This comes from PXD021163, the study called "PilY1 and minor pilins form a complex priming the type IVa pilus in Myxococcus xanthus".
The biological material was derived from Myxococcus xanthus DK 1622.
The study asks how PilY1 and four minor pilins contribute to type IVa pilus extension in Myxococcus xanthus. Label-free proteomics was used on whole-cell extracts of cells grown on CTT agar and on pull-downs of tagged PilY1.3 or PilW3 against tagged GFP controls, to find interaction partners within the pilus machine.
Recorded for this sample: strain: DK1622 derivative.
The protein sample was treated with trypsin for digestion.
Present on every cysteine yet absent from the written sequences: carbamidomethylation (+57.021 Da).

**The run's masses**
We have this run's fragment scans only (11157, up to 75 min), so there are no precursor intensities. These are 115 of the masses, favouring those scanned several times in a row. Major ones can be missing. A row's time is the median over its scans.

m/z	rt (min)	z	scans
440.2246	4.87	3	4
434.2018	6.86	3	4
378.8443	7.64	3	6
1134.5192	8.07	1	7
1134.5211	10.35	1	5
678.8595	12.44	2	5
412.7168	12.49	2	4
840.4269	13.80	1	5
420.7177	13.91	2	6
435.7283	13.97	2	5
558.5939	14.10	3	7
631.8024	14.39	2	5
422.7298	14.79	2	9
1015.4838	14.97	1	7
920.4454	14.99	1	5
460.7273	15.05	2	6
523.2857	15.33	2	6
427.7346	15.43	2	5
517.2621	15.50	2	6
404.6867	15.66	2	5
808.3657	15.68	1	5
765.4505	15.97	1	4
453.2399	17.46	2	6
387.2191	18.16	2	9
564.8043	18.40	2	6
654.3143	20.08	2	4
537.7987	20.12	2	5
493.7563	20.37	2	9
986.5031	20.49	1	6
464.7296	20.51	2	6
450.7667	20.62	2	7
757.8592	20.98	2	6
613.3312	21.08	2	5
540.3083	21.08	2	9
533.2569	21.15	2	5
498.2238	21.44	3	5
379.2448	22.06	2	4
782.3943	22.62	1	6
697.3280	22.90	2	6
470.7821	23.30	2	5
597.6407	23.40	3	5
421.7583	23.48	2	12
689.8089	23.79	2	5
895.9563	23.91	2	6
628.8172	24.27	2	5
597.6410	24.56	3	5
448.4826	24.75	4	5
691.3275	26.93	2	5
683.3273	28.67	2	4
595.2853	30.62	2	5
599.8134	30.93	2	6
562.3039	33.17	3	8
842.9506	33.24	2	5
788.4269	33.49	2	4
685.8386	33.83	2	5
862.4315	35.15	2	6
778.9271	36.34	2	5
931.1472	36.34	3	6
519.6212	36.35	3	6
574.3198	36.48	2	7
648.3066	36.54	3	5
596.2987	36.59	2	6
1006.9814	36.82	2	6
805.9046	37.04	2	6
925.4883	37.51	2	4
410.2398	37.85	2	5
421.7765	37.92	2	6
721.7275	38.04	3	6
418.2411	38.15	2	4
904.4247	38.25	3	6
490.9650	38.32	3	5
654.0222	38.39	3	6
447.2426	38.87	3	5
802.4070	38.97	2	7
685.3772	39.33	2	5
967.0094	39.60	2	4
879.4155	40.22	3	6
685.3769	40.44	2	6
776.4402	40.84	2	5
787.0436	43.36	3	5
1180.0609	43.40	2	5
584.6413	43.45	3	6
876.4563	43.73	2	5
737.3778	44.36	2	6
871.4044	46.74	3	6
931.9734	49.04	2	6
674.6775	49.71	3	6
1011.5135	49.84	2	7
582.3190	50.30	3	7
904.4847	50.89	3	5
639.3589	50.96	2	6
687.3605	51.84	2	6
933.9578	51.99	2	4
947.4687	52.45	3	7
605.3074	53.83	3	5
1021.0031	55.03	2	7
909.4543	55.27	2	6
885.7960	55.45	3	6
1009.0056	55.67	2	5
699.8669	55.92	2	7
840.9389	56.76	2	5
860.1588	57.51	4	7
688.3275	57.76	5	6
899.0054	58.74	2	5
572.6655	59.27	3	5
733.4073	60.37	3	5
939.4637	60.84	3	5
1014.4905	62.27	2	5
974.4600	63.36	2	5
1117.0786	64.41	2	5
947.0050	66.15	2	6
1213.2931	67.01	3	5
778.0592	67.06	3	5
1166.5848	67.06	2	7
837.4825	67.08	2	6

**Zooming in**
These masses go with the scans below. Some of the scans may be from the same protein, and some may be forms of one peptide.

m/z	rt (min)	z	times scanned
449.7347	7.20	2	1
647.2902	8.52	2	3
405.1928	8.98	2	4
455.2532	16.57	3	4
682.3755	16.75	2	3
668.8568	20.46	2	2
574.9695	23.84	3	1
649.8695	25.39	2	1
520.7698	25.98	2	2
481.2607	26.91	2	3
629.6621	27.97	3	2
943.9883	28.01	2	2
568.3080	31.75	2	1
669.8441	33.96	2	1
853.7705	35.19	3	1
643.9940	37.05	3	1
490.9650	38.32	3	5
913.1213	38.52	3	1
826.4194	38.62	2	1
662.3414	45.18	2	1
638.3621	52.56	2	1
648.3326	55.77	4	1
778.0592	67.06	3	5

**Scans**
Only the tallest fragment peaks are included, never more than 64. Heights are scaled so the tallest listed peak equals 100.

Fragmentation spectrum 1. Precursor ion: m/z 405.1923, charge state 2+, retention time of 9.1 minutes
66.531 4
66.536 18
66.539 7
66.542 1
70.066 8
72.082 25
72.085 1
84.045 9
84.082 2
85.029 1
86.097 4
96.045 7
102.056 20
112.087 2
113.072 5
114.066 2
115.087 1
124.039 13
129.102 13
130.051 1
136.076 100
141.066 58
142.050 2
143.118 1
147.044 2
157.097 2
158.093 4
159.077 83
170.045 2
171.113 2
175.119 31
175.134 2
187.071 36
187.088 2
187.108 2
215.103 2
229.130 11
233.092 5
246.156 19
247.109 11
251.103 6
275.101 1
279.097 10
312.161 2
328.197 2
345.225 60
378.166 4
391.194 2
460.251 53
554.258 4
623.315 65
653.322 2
Suggested sequence: GEYDVAR
Probability correct: 0.99
Source protein: MotA/TolQ/ExbB proton channel family protein (MXAN_6483, Q1CYB8)
Assigned peaks: 175.119 is y1 +R, 246.156 is y2 +A, 345.225 is y3 +V, 460.251 is y4 +D, 623.315 is y5 +Y, 312.161 is y5++, 187.071 is b2 +GE, 158.093 is y1-NH3, 229.130 is y2-NH3, 328.197 is y3-NH3, 159.077 is a2, 143.118 is int VA-CO, 171.113 is int VA, 187.108 is int DV-CO, 215.103 is int DV, 251.103 is int YD-CO, 279.097 is int YD, 378.166 is int YDV, 72.082 is imm. V, 84.045 is imm. E-H2O, 102.056 is imm. E, 112.087 is imm. R-NH3, 136.076 is imm. Y

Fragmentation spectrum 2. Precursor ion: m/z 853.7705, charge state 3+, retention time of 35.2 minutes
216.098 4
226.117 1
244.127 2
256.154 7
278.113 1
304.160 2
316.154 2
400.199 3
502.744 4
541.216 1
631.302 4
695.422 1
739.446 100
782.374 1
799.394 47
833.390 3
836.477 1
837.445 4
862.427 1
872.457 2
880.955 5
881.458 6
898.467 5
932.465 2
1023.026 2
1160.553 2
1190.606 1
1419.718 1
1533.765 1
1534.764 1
Suggested sequence: GLSQEAYLKAEIDDKVPAPTEER
Probability correct: 0.90
Source protein: Lipoprotein (MXAN_4966, Q1D2K1)
Assigned peaks: 304.160 is y2 +ER, 631.302 is y5 +PTE, 316.154 is y5++, 799.394 is y7 +PA, 400.199 is y7++, 898.467 is y8 +V, 1023.026 is y18++, 862.427 is b8, 1190.606 is b11 +KAE, 880.955 is b16++, 782.374 is y7-NH3, 881.458 is b16++ 13C

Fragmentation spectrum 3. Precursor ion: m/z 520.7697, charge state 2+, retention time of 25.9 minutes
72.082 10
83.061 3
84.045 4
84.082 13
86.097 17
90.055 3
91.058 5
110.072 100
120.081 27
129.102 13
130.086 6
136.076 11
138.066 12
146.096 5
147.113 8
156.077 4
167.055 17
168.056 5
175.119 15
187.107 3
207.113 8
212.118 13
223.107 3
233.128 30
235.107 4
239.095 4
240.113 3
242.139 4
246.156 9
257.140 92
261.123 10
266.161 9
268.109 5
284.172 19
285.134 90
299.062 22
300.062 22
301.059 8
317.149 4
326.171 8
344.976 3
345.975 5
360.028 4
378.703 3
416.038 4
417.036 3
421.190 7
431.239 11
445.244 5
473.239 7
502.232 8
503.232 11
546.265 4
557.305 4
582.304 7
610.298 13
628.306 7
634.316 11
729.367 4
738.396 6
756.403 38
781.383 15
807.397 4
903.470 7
Suggested sequence: HFPLDFHK
Probability correct: 0.99
Source protein: Lipoprotein (MXAN_4966, Q1D2K1)
Assigned peaks: 147.113 is y1 +K, 284.172 is y2 +H, 431.239 is y3 +F, 546.265 is y4 +D, 756.403 is y6 +PL, 378.703 is y6++, 903.470 is y7 +F, 285.134 is b2 +HF, 610.298 is b5 +PLD, 129.102 is y1-H2O, 130.086 is y1-NH3, 266.161 is y2-H2O, 738.396 is y6-H2O, 257.140 is a2, 582.304 is a5, 326.171 is int PLD, 473.239 is int FPLD, 84.082 is imm. K-NH3, 86.097 is imm. L/I, 110.072 is imm. H, 120.081 is imm. F

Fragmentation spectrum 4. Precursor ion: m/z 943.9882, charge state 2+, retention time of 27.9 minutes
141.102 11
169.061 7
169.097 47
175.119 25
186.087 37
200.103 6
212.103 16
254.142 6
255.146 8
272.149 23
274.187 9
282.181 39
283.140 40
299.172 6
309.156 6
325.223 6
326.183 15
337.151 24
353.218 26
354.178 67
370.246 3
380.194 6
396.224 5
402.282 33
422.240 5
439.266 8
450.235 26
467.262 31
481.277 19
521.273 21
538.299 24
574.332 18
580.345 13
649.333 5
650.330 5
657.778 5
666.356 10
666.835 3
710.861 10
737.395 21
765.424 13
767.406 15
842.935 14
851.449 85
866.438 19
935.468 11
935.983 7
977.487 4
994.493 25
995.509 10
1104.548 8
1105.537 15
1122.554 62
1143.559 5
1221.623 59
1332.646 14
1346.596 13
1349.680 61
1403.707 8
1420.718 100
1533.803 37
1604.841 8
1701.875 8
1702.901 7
Suggested sequence: ANPALAQVQQEYGDKVR
Probability correct: 0.99
Source protein: Lipoprotein (MXAN_4966, Q1D2K1)
Assigned peaks: 175.119 is y1 +R, 274.187 is y2 +V, 402.282 is y3 +K, 574.332 is y5 +GD, 737.395 is y6 +Y, 866.438 is y7 +E, 994.493 is y8 +Q, 1122.554 is y9 +Q, 1221.623 is y10 +V, 1349.680 is y11 +Q, 1420.718 is y12 +A, 710.861 is y12++, 1533.803 is y13 +L, 767.406 is y13++, 1604.841 is y14 +A, 851.449 is y15++ +P, 186.087 is b2 +AN, 283.140 is b3 +P, 354.178 is b4 +A, 467.262 is b5 +L, 538.299 is b6 +A, 666.356 is b7 +Q, 765.424 is b8 +V, 1104.548 is y9-H2O, 1105.537 is y9-NH3, 1332.646 is y11-NH3, 666.835 is y11-NH3++, 842.935 is y15-NH3++, 169.061 is b2-NH3, 337.151 is b4-NH3, 450.235 is b5-NH3, 521.273 is b6-NH3, 649.333 is b7-NH3, 255.146 is a3, 326.183 is a4, 439.266 is a5, 935.468 is prec-NH3++, 141.102 is int PA-CO, 169.097 is int PA, 200.103 is int AQ, 212.103 is int NP, 282.181 is int PAL, 299.172 is int AQV, 353.218 is int PALA, 396.224 is int NPAL, 481.277 is int PALAQ, 580.345 is int PALAQV

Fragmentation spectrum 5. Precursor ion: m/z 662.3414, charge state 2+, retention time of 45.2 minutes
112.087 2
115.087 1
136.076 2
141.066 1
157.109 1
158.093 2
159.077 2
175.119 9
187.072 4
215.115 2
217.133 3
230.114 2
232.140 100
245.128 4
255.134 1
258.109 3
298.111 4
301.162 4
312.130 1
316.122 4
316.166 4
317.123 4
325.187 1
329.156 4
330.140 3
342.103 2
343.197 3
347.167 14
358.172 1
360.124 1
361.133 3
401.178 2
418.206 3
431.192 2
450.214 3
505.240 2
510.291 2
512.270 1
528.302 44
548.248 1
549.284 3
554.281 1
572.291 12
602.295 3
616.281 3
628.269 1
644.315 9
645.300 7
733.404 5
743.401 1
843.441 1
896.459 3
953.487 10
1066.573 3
Suggested sequence: AN(deam)ALGYALVGSMR
Probability correct: 0.98
Source protein: MotA/TolQ/ExbB proton channel family protein (MXAN_6483, Q1CYB8)
Assigned peaks: 175.119 is y1 +R, 450.214 is y4 +GSM, 549.284 is y5 +V, 733.404 is y7 +AL, 896.459 is y8 +Y, 953.487 is y9 +G, 1066.573 is y10 +L, 187.072 is b2 +AN(deam), 258.109 is b3 +A, 157.109 is y1-H2O, 158.093 is y1-NH3, 159.077 is a2, 230.114 is a3, 112.087 is imm. R-NH3, 136.076 is imm. Y

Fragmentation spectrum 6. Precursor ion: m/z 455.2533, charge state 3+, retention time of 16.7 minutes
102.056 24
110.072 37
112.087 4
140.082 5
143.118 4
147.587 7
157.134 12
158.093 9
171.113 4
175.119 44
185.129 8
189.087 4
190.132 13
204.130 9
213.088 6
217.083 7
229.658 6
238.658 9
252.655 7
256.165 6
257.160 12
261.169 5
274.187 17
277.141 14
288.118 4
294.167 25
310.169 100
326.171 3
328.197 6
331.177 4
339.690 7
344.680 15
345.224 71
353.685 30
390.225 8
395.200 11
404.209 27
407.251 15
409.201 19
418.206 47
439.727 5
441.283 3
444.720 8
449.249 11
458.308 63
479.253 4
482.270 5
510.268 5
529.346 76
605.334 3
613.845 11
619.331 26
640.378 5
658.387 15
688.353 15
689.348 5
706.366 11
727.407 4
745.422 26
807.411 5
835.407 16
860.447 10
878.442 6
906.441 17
Suggested sequence: HRLPDSEALAVR
Probability correct: 0.99
Source protein: MotA/TolQ/ExbB proton channel family protein (MXAN_6483, Q1CYB8)
Assigned peaks: 175.119 is y1 +R, 274.187 is y2 +V, 345.224 is y3 +A, 458.308 is y4 +L, 229.658 is y4++, 529.346 is y5 +A, 658.387 is y6 +E, 745.422 is y7 +S, 860.447 is y8 +D, 479.253 is y9++ +P, 613.845 is y11++ +RL, 294.167 is b2 +HR, 147.587 is b2++, 407.251 is b3 +L, 204.130 is b3++, 252.655 is b4++ +P, 619.331 is b5 +D, 310.169 is b5++, 706.366 is b6 +S, 353.685 is b6++, 835.407 is b7 +E, 418.206 is b7++, 906.441 is b8 +A, 510.268 is b9++ +L, 158.093 is y1-NH3, 257.160 is y2-NH3, 328.197 is y3-NH3, 441.283 is y4-NH3, 640.378 is y6-H2O, 727.407 is y7-H2O, 605.334 is y11-NH3++, 277.141 is b2-NH3, 390.225 is b3-NH3, 688.353 is b6-H2O, 344.680 is b6-H2O++, 409.201 is b7-H2O++, 444.720 is b8-H2O++, 807.411 is a7, 878.442 is a8, 449.249 is prec-H2O+++, 143.118 is int AV-CO, 157.134 is int AL-CO, 171.113 is int AV, 185.129 is int AL, 189.087 is int SE-CO, 213.088 is int PD, 217.083 is int SE, 256.165 is int ALA, 288.118 is int SEA, 326.171 is int LPD, 482.270 is int RLPD, 102.056 is imm. E, 110.072 is imm. H, 112.087 is imm. R-NH3

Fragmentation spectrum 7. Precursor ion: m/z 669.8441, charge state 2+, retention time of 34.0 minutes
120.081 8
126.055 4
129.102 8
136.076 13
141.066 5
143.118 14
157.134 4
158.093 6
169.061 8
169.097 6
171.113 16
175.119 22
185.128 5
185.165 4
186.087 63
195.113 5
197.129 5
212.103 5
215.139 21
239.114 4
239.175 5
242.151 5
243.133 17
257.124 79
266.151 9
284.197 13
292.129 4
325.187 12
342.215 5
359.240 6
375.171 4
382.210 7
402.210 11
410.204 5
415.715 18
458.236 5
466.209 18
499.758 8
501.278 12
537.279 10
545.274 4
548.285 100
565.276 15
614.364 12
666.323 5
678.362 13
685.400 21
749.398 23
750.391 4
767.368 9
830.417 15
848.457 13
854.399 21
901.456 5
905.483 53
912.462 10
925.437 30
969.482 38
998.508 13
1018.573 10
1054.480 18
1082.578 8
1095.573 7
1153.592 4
Suggested sequence: ANALGYALVGSM(ox)R
Probability correct: 0.99
Source protein: MotA/TolQ/ExbB proton channel family protein (MXAN_6483, Q1CYB8)
Assigned peaks: 175.119 is y1 +R, 466.209 is y4 +GSM(ox), 565.276 is y5 +V, 678.362 is y6 +L, 749.398 is y7 +A, 912.462 is y8 +Y, 969.482 is y9 +G, 186.087 is b2 +AN, 257.124 is b3 +A, 402.210 is y4-CH4SO, 501.278 is y5-CH4SO, 614.364 is y6-CH4SO, 685.400 is y7-CH4SO, 848.457 is y8-CH4SO, 905.483 is y9-CH4SO, 1018.573 is y10-CH4SO, 169.061 is b2-NH3, 239.114 is b3-H2O, 410.204 is b5-NH3, 158.093 is a2, 242.151 is int ALG, 292.129 is int GYA, 136.076 is imm. Y
Likely interfering peptide: GLLEASTESAGFR, charge 2, m/z 669.34; its peaks: 171.113 is b2, 284.197 is b3, 537.279 is y5, 666.323 is y6, 767.368 is y7, 854.399 is y8, 925.437 is y9, 1054.480 is y10

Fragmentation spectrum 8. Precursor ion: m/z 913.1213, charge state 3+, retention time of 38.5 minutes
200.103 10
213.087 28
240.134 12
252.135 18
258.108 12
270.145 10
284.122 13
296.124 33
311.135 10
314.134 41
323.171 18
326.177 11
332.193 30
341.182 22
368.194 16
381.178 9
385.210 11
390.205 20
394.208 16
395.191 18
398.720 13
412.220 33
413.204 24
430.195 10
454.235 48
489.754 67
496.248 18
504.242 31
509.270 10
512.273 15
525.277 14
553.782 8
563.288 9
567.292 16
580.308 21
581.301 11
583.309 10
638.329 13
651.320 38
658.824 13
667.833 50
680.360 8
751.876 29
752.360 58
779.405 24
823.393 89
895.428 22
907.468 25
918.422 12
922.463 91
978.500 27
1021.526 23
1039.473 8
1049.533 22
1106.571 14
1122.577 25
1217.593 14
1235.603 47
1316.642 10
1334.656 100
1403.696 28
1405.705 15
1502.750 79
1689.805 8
Suggested sequence: APATAPAAQQAAGEPAPDTVVATFGDGQK
Probability correct: 0.98
Source protein: Lipoprotein (MXAN_4966, Q1D2K1)
Assigned peaks: 332.193 is y3 +GQK, 504.242 is y5 +GD, 651.320 is y6 +F, 752.360 is y7 +T, 823.393 is y8 +A, 922.463 is y9 +V, 1021.526 is y10 +V, 1122.577 is y11 +T, 1334.656 is y13 +PD, 667.833 is y13++, 1405.705 is y14 +A, 1502.750 is y15 +P, 751.876 is y15++, 240.134 is b3 +APA, 341.182 is b4 +T, 412.220 is b5 +A, 509.270 is b6 +P, 580.308 is b7 +A, 779.405 is b9 +AQ, 907.468 is b10 +Q, 978.500 is b11 +A, 1049.533 is b12 +A, 1106.571 is b13 +G, 1235.603 is b14 +E, 1403.696 is b16 +PA, 430.195 is y4-NH3, 1316.642 is y13-H2O, 658.824 is y13-H2O++, 323.171 is b4-H2O, 394.208 is b5-H2O, 1217.593 is b14-H2O, 200.103 is int AQ, 213.087 is int PD, 252.135 is int PAT-H2O, 258.108 is int AGE, 270.145 is int PAT, 284.122 is int GEP, 296.124 is int PDT-H2O, 314.134 is int PDT, 368.194 is int PAAQ, 381.178 is int PAPD, 395.191 is int EPAP, 413.204 is int PDTV, 496.248 is int PAAQQ, 512.273 is int PDTVV, 567.292 is int PAAQQA, 583.309 is int PDTVVA

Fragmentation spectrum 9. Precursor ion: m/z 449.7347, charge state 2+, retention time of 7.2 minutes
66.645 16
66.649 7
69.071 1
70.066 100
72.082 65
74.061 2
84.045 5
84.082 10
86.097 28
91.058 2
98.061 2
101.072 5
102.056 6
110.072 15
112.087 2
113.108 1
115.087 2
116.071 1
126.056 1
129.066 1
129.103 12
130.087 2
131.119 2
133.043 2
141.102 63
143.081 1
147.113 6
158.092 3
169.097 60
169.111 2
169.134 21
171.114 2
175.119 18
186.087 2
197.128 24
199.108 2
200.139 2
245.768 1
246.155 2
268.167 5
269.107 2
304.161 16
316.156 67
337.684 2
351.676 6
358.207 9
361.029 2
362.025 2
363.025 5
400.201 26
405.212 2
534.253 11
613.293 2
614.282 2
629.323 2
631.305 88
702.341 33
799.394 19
Relative to scan 2, the neutral mass is about 1660.83 Da lighter. The peaks in common include scan 2's y2, y5, y5++, y7 and y7++.
Suggested sequence: VPAPTEER
Probability correct: 0.99
Source protein: Lipoprotein (MXAN_4966, Q1D2K1)
Assigned peaks: 175.119 is y1 +R, 304.161 is y2 +E, 534.253 is y4 +TE, 631.305 is y5 +P, 316.156 is y5++, 702.341 is y6 +A, 351.676 is y6++, 799.394 is y7 +P, 400.201 is y7++, 197.128 is b2 +VP, 268.167 is b3 +A, 158.092 is y1-NH3, 613.293 is y5-H2O, 614.282 is y5-NH3, 169.134 is a2, 141.102 is int PA-CO, 169.097 is int PA, 171.114 is int PT-CO, 199.108 is int PT, 70.066 is imm. P, 72.082 is imm. V, 74.061 is imm. T, 84.045 is imm. E-H2O, 102.056 is imm. E, 112.087 is imm. R-NH3

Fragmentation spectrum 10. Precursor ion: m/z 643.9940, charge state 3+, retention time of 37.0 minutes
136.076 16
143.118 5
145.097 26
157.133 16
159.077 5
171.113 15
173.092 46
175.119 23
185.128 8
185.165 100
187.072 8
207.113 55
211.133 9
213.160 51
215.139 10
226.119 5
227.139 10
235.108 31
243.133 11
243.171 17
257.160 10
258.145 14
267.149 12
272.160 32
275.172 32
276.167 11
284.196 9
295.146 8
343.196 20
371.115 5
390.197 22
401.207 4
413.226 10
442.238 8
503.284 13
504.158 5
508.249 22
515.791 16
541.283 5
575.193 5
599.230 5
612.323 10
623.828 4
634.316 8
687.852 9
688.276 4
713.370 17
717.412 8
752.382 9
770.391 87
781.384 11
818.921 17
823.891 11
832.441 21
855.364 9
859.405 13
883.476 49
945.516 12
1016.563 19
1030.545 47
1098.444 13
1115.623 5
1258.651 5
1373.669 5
Suggested sequence: VLASGEDDLFLGTAQHTR
Probability correct: 0.99
Source protein: Tetratricopeptide repeat protein (MXAN_0945, Q1DDR7)
Assigned peaks: 175.119 is y1 +R, 276.167 is y2 +T, 413.226 is y3 +H, 207.113 is y3++, 541.283 is y4 +Q, 612.323 is y5 +A, 713.370 is y6 +T, 770.391 is y7 +G, 883.476 is y8 +L, 442.238 is y8++, 1030.545 is y9 +F, 1258.651 is y11 +DL, 1373.669 is y12 +D, 823.891 is y15++ +SGE, 859.405 is y16++ +A, 213.160 is b2 +VL, 284.196 is b3 +A, 752.382 is y7-H2O, 185.165 is a2, 143.118 is int LG-CO, 145.097 is int TA-CO, 157.133 is int LA-CO, 159.077 is int AS, 171.113 is int LG, 173.092 is int TA, 185.128 is int LA, 187.072 is int GE, 272.160 is int LAS, 343.196 is int LGTA

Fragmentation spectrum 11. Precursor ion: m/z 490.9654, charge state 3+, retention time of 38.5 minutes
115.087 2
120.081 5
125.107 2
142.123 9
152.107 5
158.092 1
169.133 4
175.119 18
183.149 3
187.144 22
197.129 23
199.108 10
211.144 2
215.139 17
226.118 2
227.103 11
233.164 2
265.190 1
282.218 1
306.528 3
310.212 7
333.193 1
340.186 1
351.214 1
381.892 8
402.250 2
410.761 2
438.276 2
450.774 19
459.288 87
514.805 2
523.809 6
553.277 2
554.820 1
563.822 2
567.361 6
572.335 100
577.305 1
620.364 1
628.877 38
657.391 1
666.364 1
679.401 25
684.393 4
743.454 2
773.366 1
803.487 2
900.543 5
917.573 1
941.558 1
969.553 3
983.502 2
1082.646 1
Suggested sequence: LTLPEPPRPPVVR
Probability correct: 0.99
Source protein: Lipoprotein (MXAN_4966, Q1D2K1)
Assigned peaks: 175.119 is y1 +R, 567.361 is y5, 410.761 is y7++ +PR, 917.573 is y8 +P, 459.288 is y8++, 523.809 is y9++ +E, 572.335 is y10++ +P, 381.892 is y10+++, 628.877 is y11++ +L, 679.401 is y12++ +T, 215.139 is b2 +LT, 158.092 is y1-NH3, 803.487 is y7-NH3, 402.250 is y7-NH3++, 900.543 is y8-NH3, 450.774 is y8-NH3++, 514.805 is y9-H2O++, 563.822 is y10-NH3++, 620.364 is y11-NH3++, 197.129 is b2-H2O, 310.212 is b3-H2O, 187.144 is a2, 183.149 is int LP-CO, 199.108 is int PE-CO, 211.144 is int LP, 227.103 is int PE, 340.186 is int LPE, 351.214 is int PPR, 577.305 is int PEPPR

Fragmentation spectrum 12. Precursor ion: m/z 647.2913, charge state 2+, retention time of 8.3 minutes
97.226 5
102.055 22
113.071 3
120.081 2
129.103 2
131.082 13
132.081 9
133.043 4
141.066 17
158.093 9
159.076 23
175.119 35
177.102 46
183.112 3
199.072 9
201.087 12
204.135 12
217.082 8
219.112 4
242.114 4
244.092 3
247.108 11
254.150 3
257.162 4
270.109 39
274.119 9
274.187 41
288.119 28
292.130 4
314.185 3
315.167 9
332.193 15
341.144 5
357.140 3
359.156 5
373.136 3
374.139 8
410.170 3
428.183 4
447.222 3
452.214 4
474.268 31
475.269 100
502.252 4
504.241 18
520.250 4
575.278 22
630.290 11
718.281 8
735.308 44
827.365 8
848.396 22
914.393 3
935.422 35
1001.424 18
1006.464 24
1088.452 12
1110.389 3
Suggested sequence: ASEASLCAGDQGK
Probability correct: 0.99
Source protein: Lipoprotein (MXAN_4966, Q1D2K1)
Assigned peaks: 204.135 is y2 +GK, 332.193 is y3 +Q, 447.222 is y4 +D, 504.241 is y5 +G, 575.278 is y6 +A, 735.308 is y7 +C, 848.396 is y8 +L, 935.422 is y9 +S, 1006.464 is y10 +A, 159.076 is b2 +AS, 288.119 is b3 +E, 359.156 is b4 +A, 129.103 is y1-H2O, 314.185 is y3-H2O, 315.167 is y3-NH3, 718.281 is y7-NH3, 141.066 is b2-H2O, 270.109 is b3-H2O, 341.144 is b4-H2O, 131.082 is a2, 199.072 is int SE-H2O, 201.087 is int EA, 217.082 is int SE, 244.092 is int DQ, 102.055 is imm. E, 133.043 is imm. C(cam)

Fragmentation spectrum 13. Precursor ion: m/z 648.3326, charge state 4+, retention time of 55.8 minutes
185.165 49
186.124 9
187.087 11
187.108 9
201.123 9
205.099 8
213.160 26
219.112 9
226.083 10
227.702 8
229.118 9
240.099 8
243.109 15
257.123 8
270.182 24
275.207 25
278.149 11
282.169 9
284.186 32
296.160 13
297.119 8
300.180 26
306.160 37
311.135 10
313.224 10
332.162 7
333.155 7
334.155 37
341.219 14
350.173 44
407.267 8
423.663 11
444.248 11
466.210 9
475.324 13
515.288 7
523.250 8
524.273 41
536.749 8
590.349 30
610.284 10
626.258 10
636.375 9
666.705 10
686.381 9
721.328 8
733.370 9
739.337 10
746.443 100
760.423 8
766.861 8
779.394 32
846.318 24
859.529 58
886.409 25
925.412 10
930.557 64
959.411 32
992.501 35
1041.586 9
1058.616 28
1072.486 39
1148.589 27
Suggested sequence: FWEMHDLLFANQQALGVDSLKK
Probability correct: 0.99
Source protein: Lipoprotein (MXAN_4966, Q1D2K1)
Assigned peaks: 275.207 is y2 +KK, 475.324 is y4 +SL, 590.349 is y5 +D, 746.443 is y7 +GV, 859.529 is y8 +L, 930.557 is y9 +A, 1058.616 is y10 +Q, 686.381 is y13++ +ANQ, 334.155 is b2 +FW, 846.318 is b6, 423.663 is b6++, 959.411 is b7 +L, 1072.486 is b8 +L, 536.749 is b8++, 610.284 is b9++ +F, 766.861 is b12++ +ANQ, 1041.586 is y10-NH3, 306.160 is a2, 201.123 is int SL, 219.112 is int FA, 229.118 is int DL, 243.109 is int NQ, 257.123 is int QQ, 270.182 is int LGV, 333.155 is int FAN, 341.219 is int ALGV

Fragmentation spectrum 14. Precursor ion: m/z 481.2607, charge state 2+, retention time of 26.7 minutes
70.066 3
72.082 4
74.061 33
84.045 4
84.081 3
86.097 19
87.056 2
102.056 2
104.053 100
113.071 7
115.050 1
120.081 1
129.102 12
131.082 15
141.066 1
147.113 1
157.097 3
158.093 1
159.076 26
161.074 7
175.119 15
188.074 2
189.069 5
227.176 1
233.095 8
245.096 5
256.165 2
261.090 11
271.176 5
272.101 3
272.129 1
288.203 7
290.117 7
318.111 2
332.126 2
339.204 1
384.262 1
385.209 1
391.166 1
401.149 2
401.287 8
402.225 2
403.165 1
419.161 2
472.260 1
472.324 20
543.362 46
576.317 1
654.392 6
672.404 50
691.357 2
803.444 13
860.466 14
Suggested sequence: TGMEAAIIR
Probability correct: 0.99
Source protein: MotA/TolQ/ExbB proton channel family protein (MXAN_6483, Q1CYB8)
Assigned peaks: 175.119 is y1 +R, 288.203 is y2 +I, 401.287 is y3 +I, 472.324 is y4 +A, 543.362 is y5 +A, 672.404 is y6 +E, 803.444 is y7 +M, 402.225 is y7++, 860.466 is y8 +G, 159.076 is b2 +TG, 290.117 is b3 +M, 419.161 is b4 +E, 158.093 is y1-NH3, 271.176 is y2-NH3, 384.262 is y3-NH3, 654.392 is y6-H2O, 141.066 is b2-H2O, 401.149 is b4-H2O, 74.061 is a1, 131.082 is a2, 391.166 is a4, 472.260 is prec-H2O++, 161.074 is int GM-CO, 189.069 is int GM, 227.176 is int II, 233.095 is int ME-CO, 256.165 is int AAI, 261.090 is int ME, 318.111 is int GME, 332.126 is int MEA, 385.209 is int EAAI, 403.165 is int MEAA, 84.045 is imm. E-H2O, 86.097 is imm. L/I, 102.056 is imm. E, 104.053 is imm. M

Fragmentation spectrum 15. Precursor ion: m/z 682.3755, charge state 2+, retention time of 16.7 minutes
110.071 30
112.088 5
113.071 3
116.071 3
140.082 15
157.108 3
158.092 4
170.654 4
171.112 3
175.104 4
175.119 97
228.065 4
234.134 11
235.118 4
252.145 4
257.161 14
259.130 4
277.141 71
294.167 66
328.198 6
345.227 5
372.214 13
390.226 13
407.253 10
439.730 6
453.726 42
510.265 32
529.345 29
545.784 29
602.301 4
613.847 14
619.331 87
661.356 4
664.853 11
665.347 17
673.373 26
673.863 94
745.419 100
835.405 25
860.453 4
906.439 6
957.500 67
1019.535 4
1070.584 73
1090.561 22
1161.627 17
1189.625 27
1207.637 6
The same neutral mass as scan 6, in a different charge state and at about the same time. The peaks in common include that scan's b8, b9++, y1, y3, y5, y7, y8 and y11++.
Suggested sequence: HRLPDSEALAVR
Probability correct: 0.99
Source protein: MotA/TolQ/ExbB proton channel family protein (MXAN_6483, Q1CYB8)
Assigned peaks: 175.119 is y1 +R, 345.227 is y3 +AV, 529.345 is y5 +AL, 745.419 is y7 +SE, 860.453 is y8 +D, 957.500 is y9 +P, 1070.584 is y10 +L, 613.847 is y11++ +R, 294.167 is b2 +HR, 407.253 is b3 +L, 619.331 is b5 +PD, 835.405 is b7 +SE, 906.439 is b8 +A, 453.726 is b8++, 1019.535 is b9 +L, 510.265 is b9++, 1090.561 is b10 +A, 545.784 is b10++, 1189.625 is b11 +V, 157.108 is y1-H2O, 158.092 is y1-NH3, 257.161 is y2-NH3, 328.198 is y3-NH3, 277.141 is b2-NH3, 390.226 is b3-NH3, 602.301 is b5-NH3, 673.373 is prec-H2O++, 673.863 is prec-NH3++, 171.112 is int AV, 110.071 is imm. H, 112.088 is imm. R-NH3

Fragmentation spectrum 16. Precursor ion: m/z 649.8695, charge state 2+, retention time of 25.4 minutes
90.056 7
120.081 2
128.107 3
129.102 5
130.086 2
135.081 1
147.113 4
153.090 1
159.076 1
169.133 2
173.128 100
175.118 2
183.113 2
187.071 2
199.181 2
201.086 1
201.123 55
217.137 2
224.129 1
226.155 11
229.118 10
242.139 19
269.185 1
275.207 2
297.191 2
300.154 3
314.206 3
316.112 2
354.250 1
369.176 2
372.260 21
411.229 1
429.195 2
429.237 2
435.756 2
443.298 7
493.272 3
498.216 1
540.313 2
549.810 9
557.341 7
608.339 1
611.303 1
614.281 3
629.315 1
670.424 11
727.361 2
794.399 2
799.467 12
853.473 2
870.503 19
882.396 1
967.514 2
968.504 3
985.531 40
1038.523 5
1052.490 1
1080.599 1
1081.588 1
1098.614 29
Suggested sequence: SIIDAELNAPKK
Probability correct: 0.99
Source protein: Lipoprotein (MXAN_4966, Q1D2K1)
Assigned peaks: 147.113 is y1 +K, 275.207 is y2 +K, 372.260 is y3 +P, 443.298 is y4 +A, 557.341 is y5 +N, 670.424 is y6 +L, 799.467 is y7 +E, 870.503 is y8 +A, 435.756 is y8++, 985.531 is y9 +D, 493.272 is y9++, 1098.614 is y10 +I, 549.810 is y10++, 201.123 is b2 +SI, 314.206 is b3 +I, 429.237 is b4 +D, 629.315 is b6 +AE, 129.102 is y1-H2O, 130.086 is y1-NH3, 354.250 is y3-H2O, 540.313 is y5-NH3, 853.473 is y8-NH3, 967.514 is y9-H2O, 968.504 is y9-NH3, 1080.599 is y10-H2O, 1081.588 is y10-NH3, 183.113 is b2-H2O, 611.303 is b6-H2O, 173.128 is a2, 159.076 is int DA-CO, 187.071 is int DA, 201.086 is int AE, 226.155 is int PK, 229.118 is int ID, 297.191 is int APK, 300.154 is int IDA, 316.112 is int DAE, 429.195 is int IDAE

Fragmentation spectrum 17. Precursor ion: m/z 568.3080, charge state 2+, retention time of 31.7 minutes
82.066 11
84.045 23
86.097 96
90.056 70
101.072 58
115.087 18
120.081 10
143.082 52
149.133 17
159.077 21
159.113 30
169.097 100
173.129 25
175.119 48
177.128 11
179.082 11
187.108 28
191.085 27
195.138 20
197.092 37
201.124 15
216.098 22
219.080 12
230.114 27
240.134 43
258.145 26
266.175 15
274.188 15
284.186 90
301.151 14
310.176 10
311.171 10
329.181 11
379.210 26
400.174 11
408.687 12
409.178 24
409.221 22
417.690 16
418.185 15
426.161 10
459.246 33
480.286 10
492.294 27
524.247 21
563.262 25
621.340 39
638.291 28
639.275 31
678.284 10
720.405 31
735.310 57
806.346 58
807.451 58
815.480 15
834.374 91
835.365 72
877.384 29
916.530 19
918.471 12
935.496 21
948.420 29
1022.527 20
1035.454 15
Suggested sequence: LSQSVELGFR
Probability correct: 0.99
Source protein: Lipoprotein (MXAN_6537, Q1CY64)
Assigned peaks: 175.119 is y1 +R, 379.210 is y3 +GF, 492.294 is y4 +L, 621.340 is y5 +E, 311.171 is y5++, 720.405 is y6 +V, 935.496 is y8 +QS, 1022.527 is y9 +S, 201.124 is b2 +LS, 329.181 is b3 +Q, 918.471 is y8-NH3, 459.246 is y8-H2O++, 173.129 is a2, 84.045 is imm. E-H2O, 86.097 is imm. L/I, 101.072 is imm. Q, 120.081 is imm. F
Likely interfering peptide: VSAAAGDCEVR, charge 2, m/z 567.76; its peaks: 187.108 is b2, 258.145 is b3, 274.188 is y2, 563.262 is y4, 678.284 is y5, 735.310 is y6, 806.346 is y7, 877.384 is y8, 948.420 is y9, 1035.454 is y10

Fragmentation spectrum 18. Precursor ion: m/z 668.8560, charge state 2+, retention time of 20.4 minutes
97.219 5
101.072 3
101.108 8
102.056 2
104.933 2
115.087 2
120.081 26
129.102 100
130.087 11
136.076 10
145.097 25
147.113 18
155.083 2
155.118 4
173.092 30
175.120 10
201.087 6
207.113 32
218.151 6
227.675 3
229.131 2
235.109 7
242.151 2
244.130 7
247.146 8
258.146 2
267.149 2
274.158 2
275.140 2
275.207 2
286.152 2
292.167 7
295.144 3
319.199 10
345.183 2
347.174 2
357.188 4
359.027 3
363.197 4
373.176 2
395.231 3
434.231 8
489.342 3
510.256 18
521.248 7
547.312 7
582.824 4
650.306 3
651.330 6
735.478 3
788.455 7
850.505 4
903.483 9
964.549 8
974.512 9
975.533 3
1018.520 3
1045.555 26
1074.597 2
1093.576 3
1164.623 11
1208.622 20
Suggested sequence: KYAADLQLDTAK
Probability correct: 0.99
Source protein: Lipoprotein (MXAN_4966, Q1D2K1)
Assigned peaks: 147.113 is y1 +K, 218.151 is y2 +A, 319.199 is y3 +T, 547.312 is y5 +LD, 788.455 is y7 +LQ, 974.512 is y9 +AD, 1045.555 is y10 +A, 1208.622 is y11 +Y, 292.167 is b2 +KY, 363.197 is b3 +A, 434.231 is b4 +A, 903.483 is b8, 1018.520 is b9 +D, 129.102 is y1-H2O, 130.087 is y1-NH3, 274.158 is b2-H2O, 275.140 is b2-NH3, 101.108 is a1, 101.072 is imm. Q, 136.076 is imm. Y
Likely interfering peptide: TAAENDFVTLKK, charge 2, m/z 668.86; its peaks: 173.092 is b2, 244.130 is b3, 275.207 is y2, 489.342 is y4, 735.478 is y6, 850.505 is y7, 964.549 is y8, 1164.623 is y10

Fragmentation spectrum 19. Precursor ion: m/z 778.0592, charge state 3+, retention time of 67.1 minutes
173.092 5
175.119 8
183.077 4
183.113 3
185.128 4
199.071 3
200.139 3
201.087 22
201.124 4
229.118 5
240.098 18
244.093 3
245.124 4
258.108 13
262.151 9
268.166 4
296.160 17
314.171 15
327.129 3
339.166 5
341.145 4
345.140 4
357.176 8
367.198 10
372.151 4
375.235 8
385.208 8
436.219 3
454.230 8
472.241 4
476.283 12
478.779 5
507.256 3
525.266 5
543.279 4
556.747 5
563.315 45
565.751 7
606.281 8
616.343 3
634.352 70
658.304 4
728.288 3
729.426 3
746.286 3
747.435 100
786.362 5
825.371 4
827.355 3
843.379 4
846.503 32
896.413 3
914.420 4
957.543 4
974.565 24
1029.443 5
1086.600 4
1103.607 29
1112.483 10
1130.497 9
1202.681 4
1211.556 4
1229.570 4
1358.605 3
Suggested sequence: EALASADQGADTVEQVIASTLSR
Probability correct: 0.99
Source protein: MotA/TolQ/ExbB proton channel family protein (MXAN_6483, Q1CYB8)
Assigned peaks: 175.119 is y1 +R, 262.151 is y2 +S, 375.235 is y3 +L, 476.283 is y4 +T, 563.315 is y5 +S, 634.352 is y6 +A, 747.435 is y7 +I, 846.503 is y8 +V, 974.565 is y9 +Q, 1103.607 is y10 +E, 1202.681 is y11 +V, 201.087 is b2 +EA, 314.171 is b3 +L, 385.208 is b4 +A, 472.241 is b5 +S, 543.279 is b6 +A, 658.304 is b7 +D, 786.362 is b8 +Q, 843.379 is b9 +G, 914.420 is b10 +A, 1029.443 is b11 +D, 1130.497 is b12 +T, 1229.570 is b13 +V, 1358.605 is b14 +E, 245.124 is y2-NH3, 616.343 is y6-H2O, 729.426 is y7-H2O, 957.543 is y9-NH3, 478.779 is y9-H2O++, 183.077 is b2-H2O, 296.160 is b3-H2O, 367.198 is b4-H2O, 454.230 is b5-H2O, 525.266 is b6-H2O, 825.371 is b9-H2O, 896.413 is b10-H2O, 1112.483 is b12-H2O, 1211.556 is b13-H2O, 173.092 is a2, 183.113 is int TV-H2O, 185.128 is int AL, 201.124 is int TV, 229.118 is int VE, 240.098 is int EQ-H2O, 244.093 is int DQ, 258.108 is int EQ, 339.166 is int VEQ-H2O, 345.140 is int ASAD, 357.176 is int VEQ, 372.151 is int ADQG

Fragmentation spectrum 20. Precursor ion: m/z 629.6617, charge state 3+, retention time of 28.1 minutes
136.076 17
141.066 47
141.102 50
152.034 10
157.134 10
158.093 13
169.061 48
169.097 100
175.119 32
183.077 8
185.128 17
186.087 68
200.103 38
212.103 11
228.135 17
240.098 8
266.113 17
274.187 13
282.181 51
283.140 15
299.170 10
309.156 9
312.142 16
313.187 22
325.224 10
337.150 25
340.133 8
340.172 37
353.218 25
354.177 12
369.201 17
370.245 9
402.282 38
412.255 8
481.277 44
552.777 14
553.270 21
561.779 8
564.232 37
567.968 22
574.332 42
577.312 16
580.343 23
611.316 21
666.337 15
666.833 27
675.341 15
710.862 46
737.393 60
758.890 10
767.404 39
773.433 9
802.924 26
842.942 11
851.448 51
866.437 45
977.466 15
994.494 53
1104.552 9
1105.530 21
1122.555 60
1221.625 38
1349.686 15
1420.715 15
Same neutral mass as scan 4, in a different charge state and at about the same time. The peaks in common include that scan's y8, y9, y10, y11, y12, y12++, y13++ and y15++.
Suggested sequence: ANPALAQVQQEYGDKVR
Probability correct: 0.99
Source protein: Lipoprotein (MXAN_4966, Q1D2K1)
Assigned peaks: 175.119 is y1 +R, 274.187 is y2 +V, 402.282 is y3 +K, 574.332 is y5 +GD, 737.393 is y6 +Y, 369.201 is y6++, 866.437 is y7 +E, 994.494 is y8 +Q, 1122.555 is y9 +Q, 561.779 is y9++, 1221.625 is y10 +V, 611.316 is y10++, 1349.686 is y11 +Q, 675.341 is y11++, 1420.715 is y12 +A, 710.862 is y12++, 767.404 is y13++ +L, 802.924 is y14++ +A, 851.448 is y15++ +P, 567.968 is y15+++, 186.087 is b2 +AN, 283.140 is b3 +P, 354.177 is b4 +A, 977.466 is y8-NH3, 1104.552 is y9-H2O, 1105.530 is y9-NH3, 552.777 is y9-H2O++, 553.270 is y9-NH3++, 666.337 is y11-H2O++, 666.833 is y11-NH3++, 758.890 is y13-NH3++, 842.942 is y15-NH3++, 169.061 is b2-NH3, 266.113 is b3-NH3, 337.150 is b4-NH3, 158.093 is a2, 141.102 is int PA-CO, 157.134 is int AL-CO, 169.097 is int PA, 185.128 is int AL, 200.103 is int AQ, 212.103 is int NP, 228.135 is int QV, 282.181 is int PAL, 299.170 is int AQV, 313.187 is int LAQ, 353.218 is int PALA, 412.255 is int LAQV, 481.277 is int PALAQ, 580.343 is int PALAQV, 136.076 is imm. Y

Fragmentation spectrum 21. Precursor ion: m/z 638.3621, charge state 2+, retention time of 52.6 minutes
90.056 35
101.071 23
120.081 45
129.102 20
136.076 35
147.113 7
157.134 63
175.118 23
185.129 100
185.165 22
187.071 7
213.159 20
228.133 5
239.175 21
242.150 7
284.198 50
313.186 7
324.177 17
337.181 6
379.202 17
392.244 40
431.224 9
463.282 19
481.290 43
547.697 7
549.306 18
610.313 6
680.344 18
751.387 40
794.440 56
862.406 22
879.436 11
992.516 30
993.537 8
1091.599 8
Suggested sequence: ALVLQAMGLTMK
Probability correct: 0.99
Source protein: Tetratricopeptide repeat protein (MXAN_0945, Q1DDR7)
Assigned peaks: 147.113 is y1 +K, 379.202 is y3 +TM, 549.306 is y5 +GL, 680.344 is y6 +M, 751.387 is y7 +A, 879.436 is y8 +Q, 992.516 is y9 +L, 1091.599 is y10 +V, 185.129 is b2 +AL, 284.198 is b3 +V, 129.102 is y1-H2O, 862.406 is y8-NH3, 431.224 is y8-H2O++, 157.134 is a2, 185.165 is int LV-CO, 213.159 is int LV, 242.150 is int LQ, 313.186 is int LQA, 101.071 is imm. Q

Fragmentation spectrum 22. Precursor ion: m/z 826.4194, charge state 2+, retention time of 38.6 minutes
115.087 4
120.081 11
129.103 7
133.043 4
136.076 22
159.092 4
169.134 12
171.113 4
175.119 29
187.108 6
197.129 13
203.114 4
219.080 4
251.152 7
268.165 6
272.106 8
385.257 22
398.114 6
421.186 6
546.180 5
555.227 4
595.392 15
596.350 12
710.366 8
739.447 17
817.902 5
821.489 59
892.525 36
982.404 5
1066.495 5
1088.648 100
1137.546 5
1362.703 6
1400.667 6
Suggested sequence: MSAGGCPVAPEPIPLR
Probability correct: 0.99
Source protein: Tetratricopeptide repeat protein (MXAN_0945, Q1DDR7)
Assigned peaks: 175.119 is y1 +R, 385.257 is y3 +PL, 595.392 is y5 +PI, 821.489 is y7 +PE, 892.525 is y8 +A, 1088.648 is y10 +PV, 219.080 is b2 +MS, 272.106 is b3-H2O, 546.180 is b6-H2O, 817.902 is prec-NH3++, 169.134 is int PV-CO, 171.113 is int VA, 197.129 is int PV, 268.165 is int PVA, 133.043 is imm. C(cam)

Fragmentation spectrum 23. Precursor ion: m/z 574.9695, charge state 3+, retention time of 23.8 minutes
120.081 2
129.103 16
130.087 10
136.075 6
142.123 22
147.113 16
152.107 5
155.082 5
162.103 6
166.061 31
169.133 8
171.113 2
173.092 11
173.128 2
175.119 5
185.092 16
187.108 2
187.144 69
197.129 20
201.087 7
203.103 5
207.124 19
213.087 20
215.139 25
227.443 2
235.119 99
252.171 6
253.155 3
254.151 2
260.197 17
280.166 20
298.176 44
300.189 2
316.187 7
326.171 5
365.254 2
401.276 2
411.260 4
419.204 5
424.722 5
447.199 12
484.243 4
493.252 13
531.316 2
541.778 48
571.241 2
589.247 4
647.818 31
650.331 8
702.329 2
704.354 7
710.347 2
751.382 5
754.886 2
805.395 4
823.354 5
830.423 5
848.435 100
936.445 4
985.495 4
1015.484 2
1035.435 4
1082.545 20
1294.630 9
Suggested sequence: ITTLPDPHPTSSSELK
Probability correct: 0.99
Source protein: Lipoprotein (MXAN_6537, Q1CY64)
Assigned peaks: 147.113 is y1 +K, 260.197 is y2 +L, 650.331 is y6, 751.382 is y7 +T, 848.435 is y8 +P, 424.722 is y8++, 985.495 is y9 +H, 493.252 is y9++, 1082.545 is y10 +P, 541.778 is y10++, 1294.630 is y12 +PD, 647.818 is y12++, 704.354 is y13++ +L, 754.886 is y14++ +T, 215.139 is b2 +IT, 316.187 is b3 +T, 129.103 is y1-H2O, 130.087 is y1-NH3, 830.423 is y8-H2O, 484.243 is y9-H2O++, 197.129 is b2-H2O, 298.176 is b3-H2O, 411.260 is b4-H2O, 187.144 is a2, 185.092 is int PD-CO, 203.103 is int TT, 207.124 is int PH-CO, 213.087 is int PD, 235.119 is int PH, 326.171 is int LPD, 447.199 is int PDPH, 589.247 is int PTSSSE

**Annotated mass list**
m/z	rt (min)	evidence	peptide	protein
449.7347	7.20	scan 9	VPAPTEER	Lipoprotein (Q1D2K1)
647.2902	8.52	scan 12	ASEASLCAGDQGK	Lipoprotein (Q1D2K1)
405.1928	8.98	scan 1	GEYDVAR	MotA/TolQ/ExbB proton channel family protein (Q1CYB8)
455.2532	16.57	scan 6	HRLPDSEALAVR	MotA/TolQ/ExbB proton channel family protein (Q1CYB8)
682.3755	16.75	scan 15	HRLPDSEALAVR	MotA/TolQ/ExbB proton channel family protein (Q1CYB8)
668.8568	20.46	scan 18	KYAADLQLDTAK	Lipoprotein (Q1D2K1)
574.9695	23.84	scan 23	ITTLPDPHPTSSSELK	Lipoprotein (Q1CY64)
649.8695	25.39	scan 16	SIIDAELNAPKK	Lipoprotein (Q1D2K1)
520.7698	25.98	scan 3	HFPLDFHK	Lipoprotein (Q1D2K1)
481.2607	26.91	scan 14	TGMEAAIIR	MotA/TolQ/ExbB proton channel family protein (Q1CYB8)
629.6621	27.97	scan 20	ANPALAQVQQEYGDKVR	Lipoprotein (Q1D2K1)
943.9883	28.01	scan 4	ANPALAQVQQEYGDKVR	Lipoprotein (Q1D2K1)
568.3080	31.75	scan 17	LSQSVELGFR	Lipoprotein (Q1CY64)
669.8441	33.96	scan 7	ANALGYALVGSM(ox)R	MotA/TolQ/ExbB proton channel family protein (Q1CYB8)
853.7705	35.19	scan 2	GLSQEAYLKAEIDDKVPAPTEER	Lipoprotein (Q1D2K1)
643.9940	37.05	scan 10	VLASGEDDLFLGTAQHTR	Tetratricopeptide repeat protein (Q1DDR7)
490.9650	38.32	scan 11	LTLPEPPRPPVVR	Lipoprotein (Q1D2K1)
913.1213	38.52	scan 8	APATAPAAQQAAGEPAPDTVVATFGDGQK	Lipoprotein (Q1D2K1)
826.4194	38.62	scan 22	MSAGGCPVAPEPIPLR	Tetratricopeptide repeat protein (Q1DDR7)
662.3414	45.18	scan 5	AN(deam)ALGYALVGSMR	MotA/TolQ/ExbB proton channel family protein (Q1CYB8)
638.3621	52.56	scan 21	ALVLQAMGLTMK	Tetratricopeptide repeat protein (Q1DDR7)
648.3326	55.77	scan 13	FWEMHDLLFANQQALGVDSLKK	Lipoprotein (Q1D2K1)
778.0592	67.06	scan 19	EALASADQGADTVEQVIASTLSR	MotA/TolQ/ExbB proton channel family protein (Q1CYB8)

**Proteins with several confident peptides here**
- Scans 1, 5, 6, 7, 14, 15 and 19: 5 peptides of MotA/TolQ/ExbB proton channel family protein (MXAN_6483, Q1CYB8). These scans cover residues 58-69, 73-79, 86-117 and 210-222 of its 240 residues.
- Scans 2, 3, 4, 8, 9, 11, 12, 13, 16, 18 and 20: 10 peptides of Lipoprotein (MXAN_4966, Q1D2K1). These scans cover residues 27-55, 101-123, 176-188, 222-238, 243-250, 255-300 and 350-361 of its 361 residues.
- Scans 10, 21 and 22: 3 peptides of Tetratricopeptide repeat protein (MXAN_0945, Q1DDR7). These scans cover residues 67-82, 161-172 and 316-333 of its 914 residues.
- Scans 17 and 23: 2 peptides of Lipoprotein (MXAN_6537, Q1CY64). These scans cover residues 161-170 and 197-212 of its 360 residues.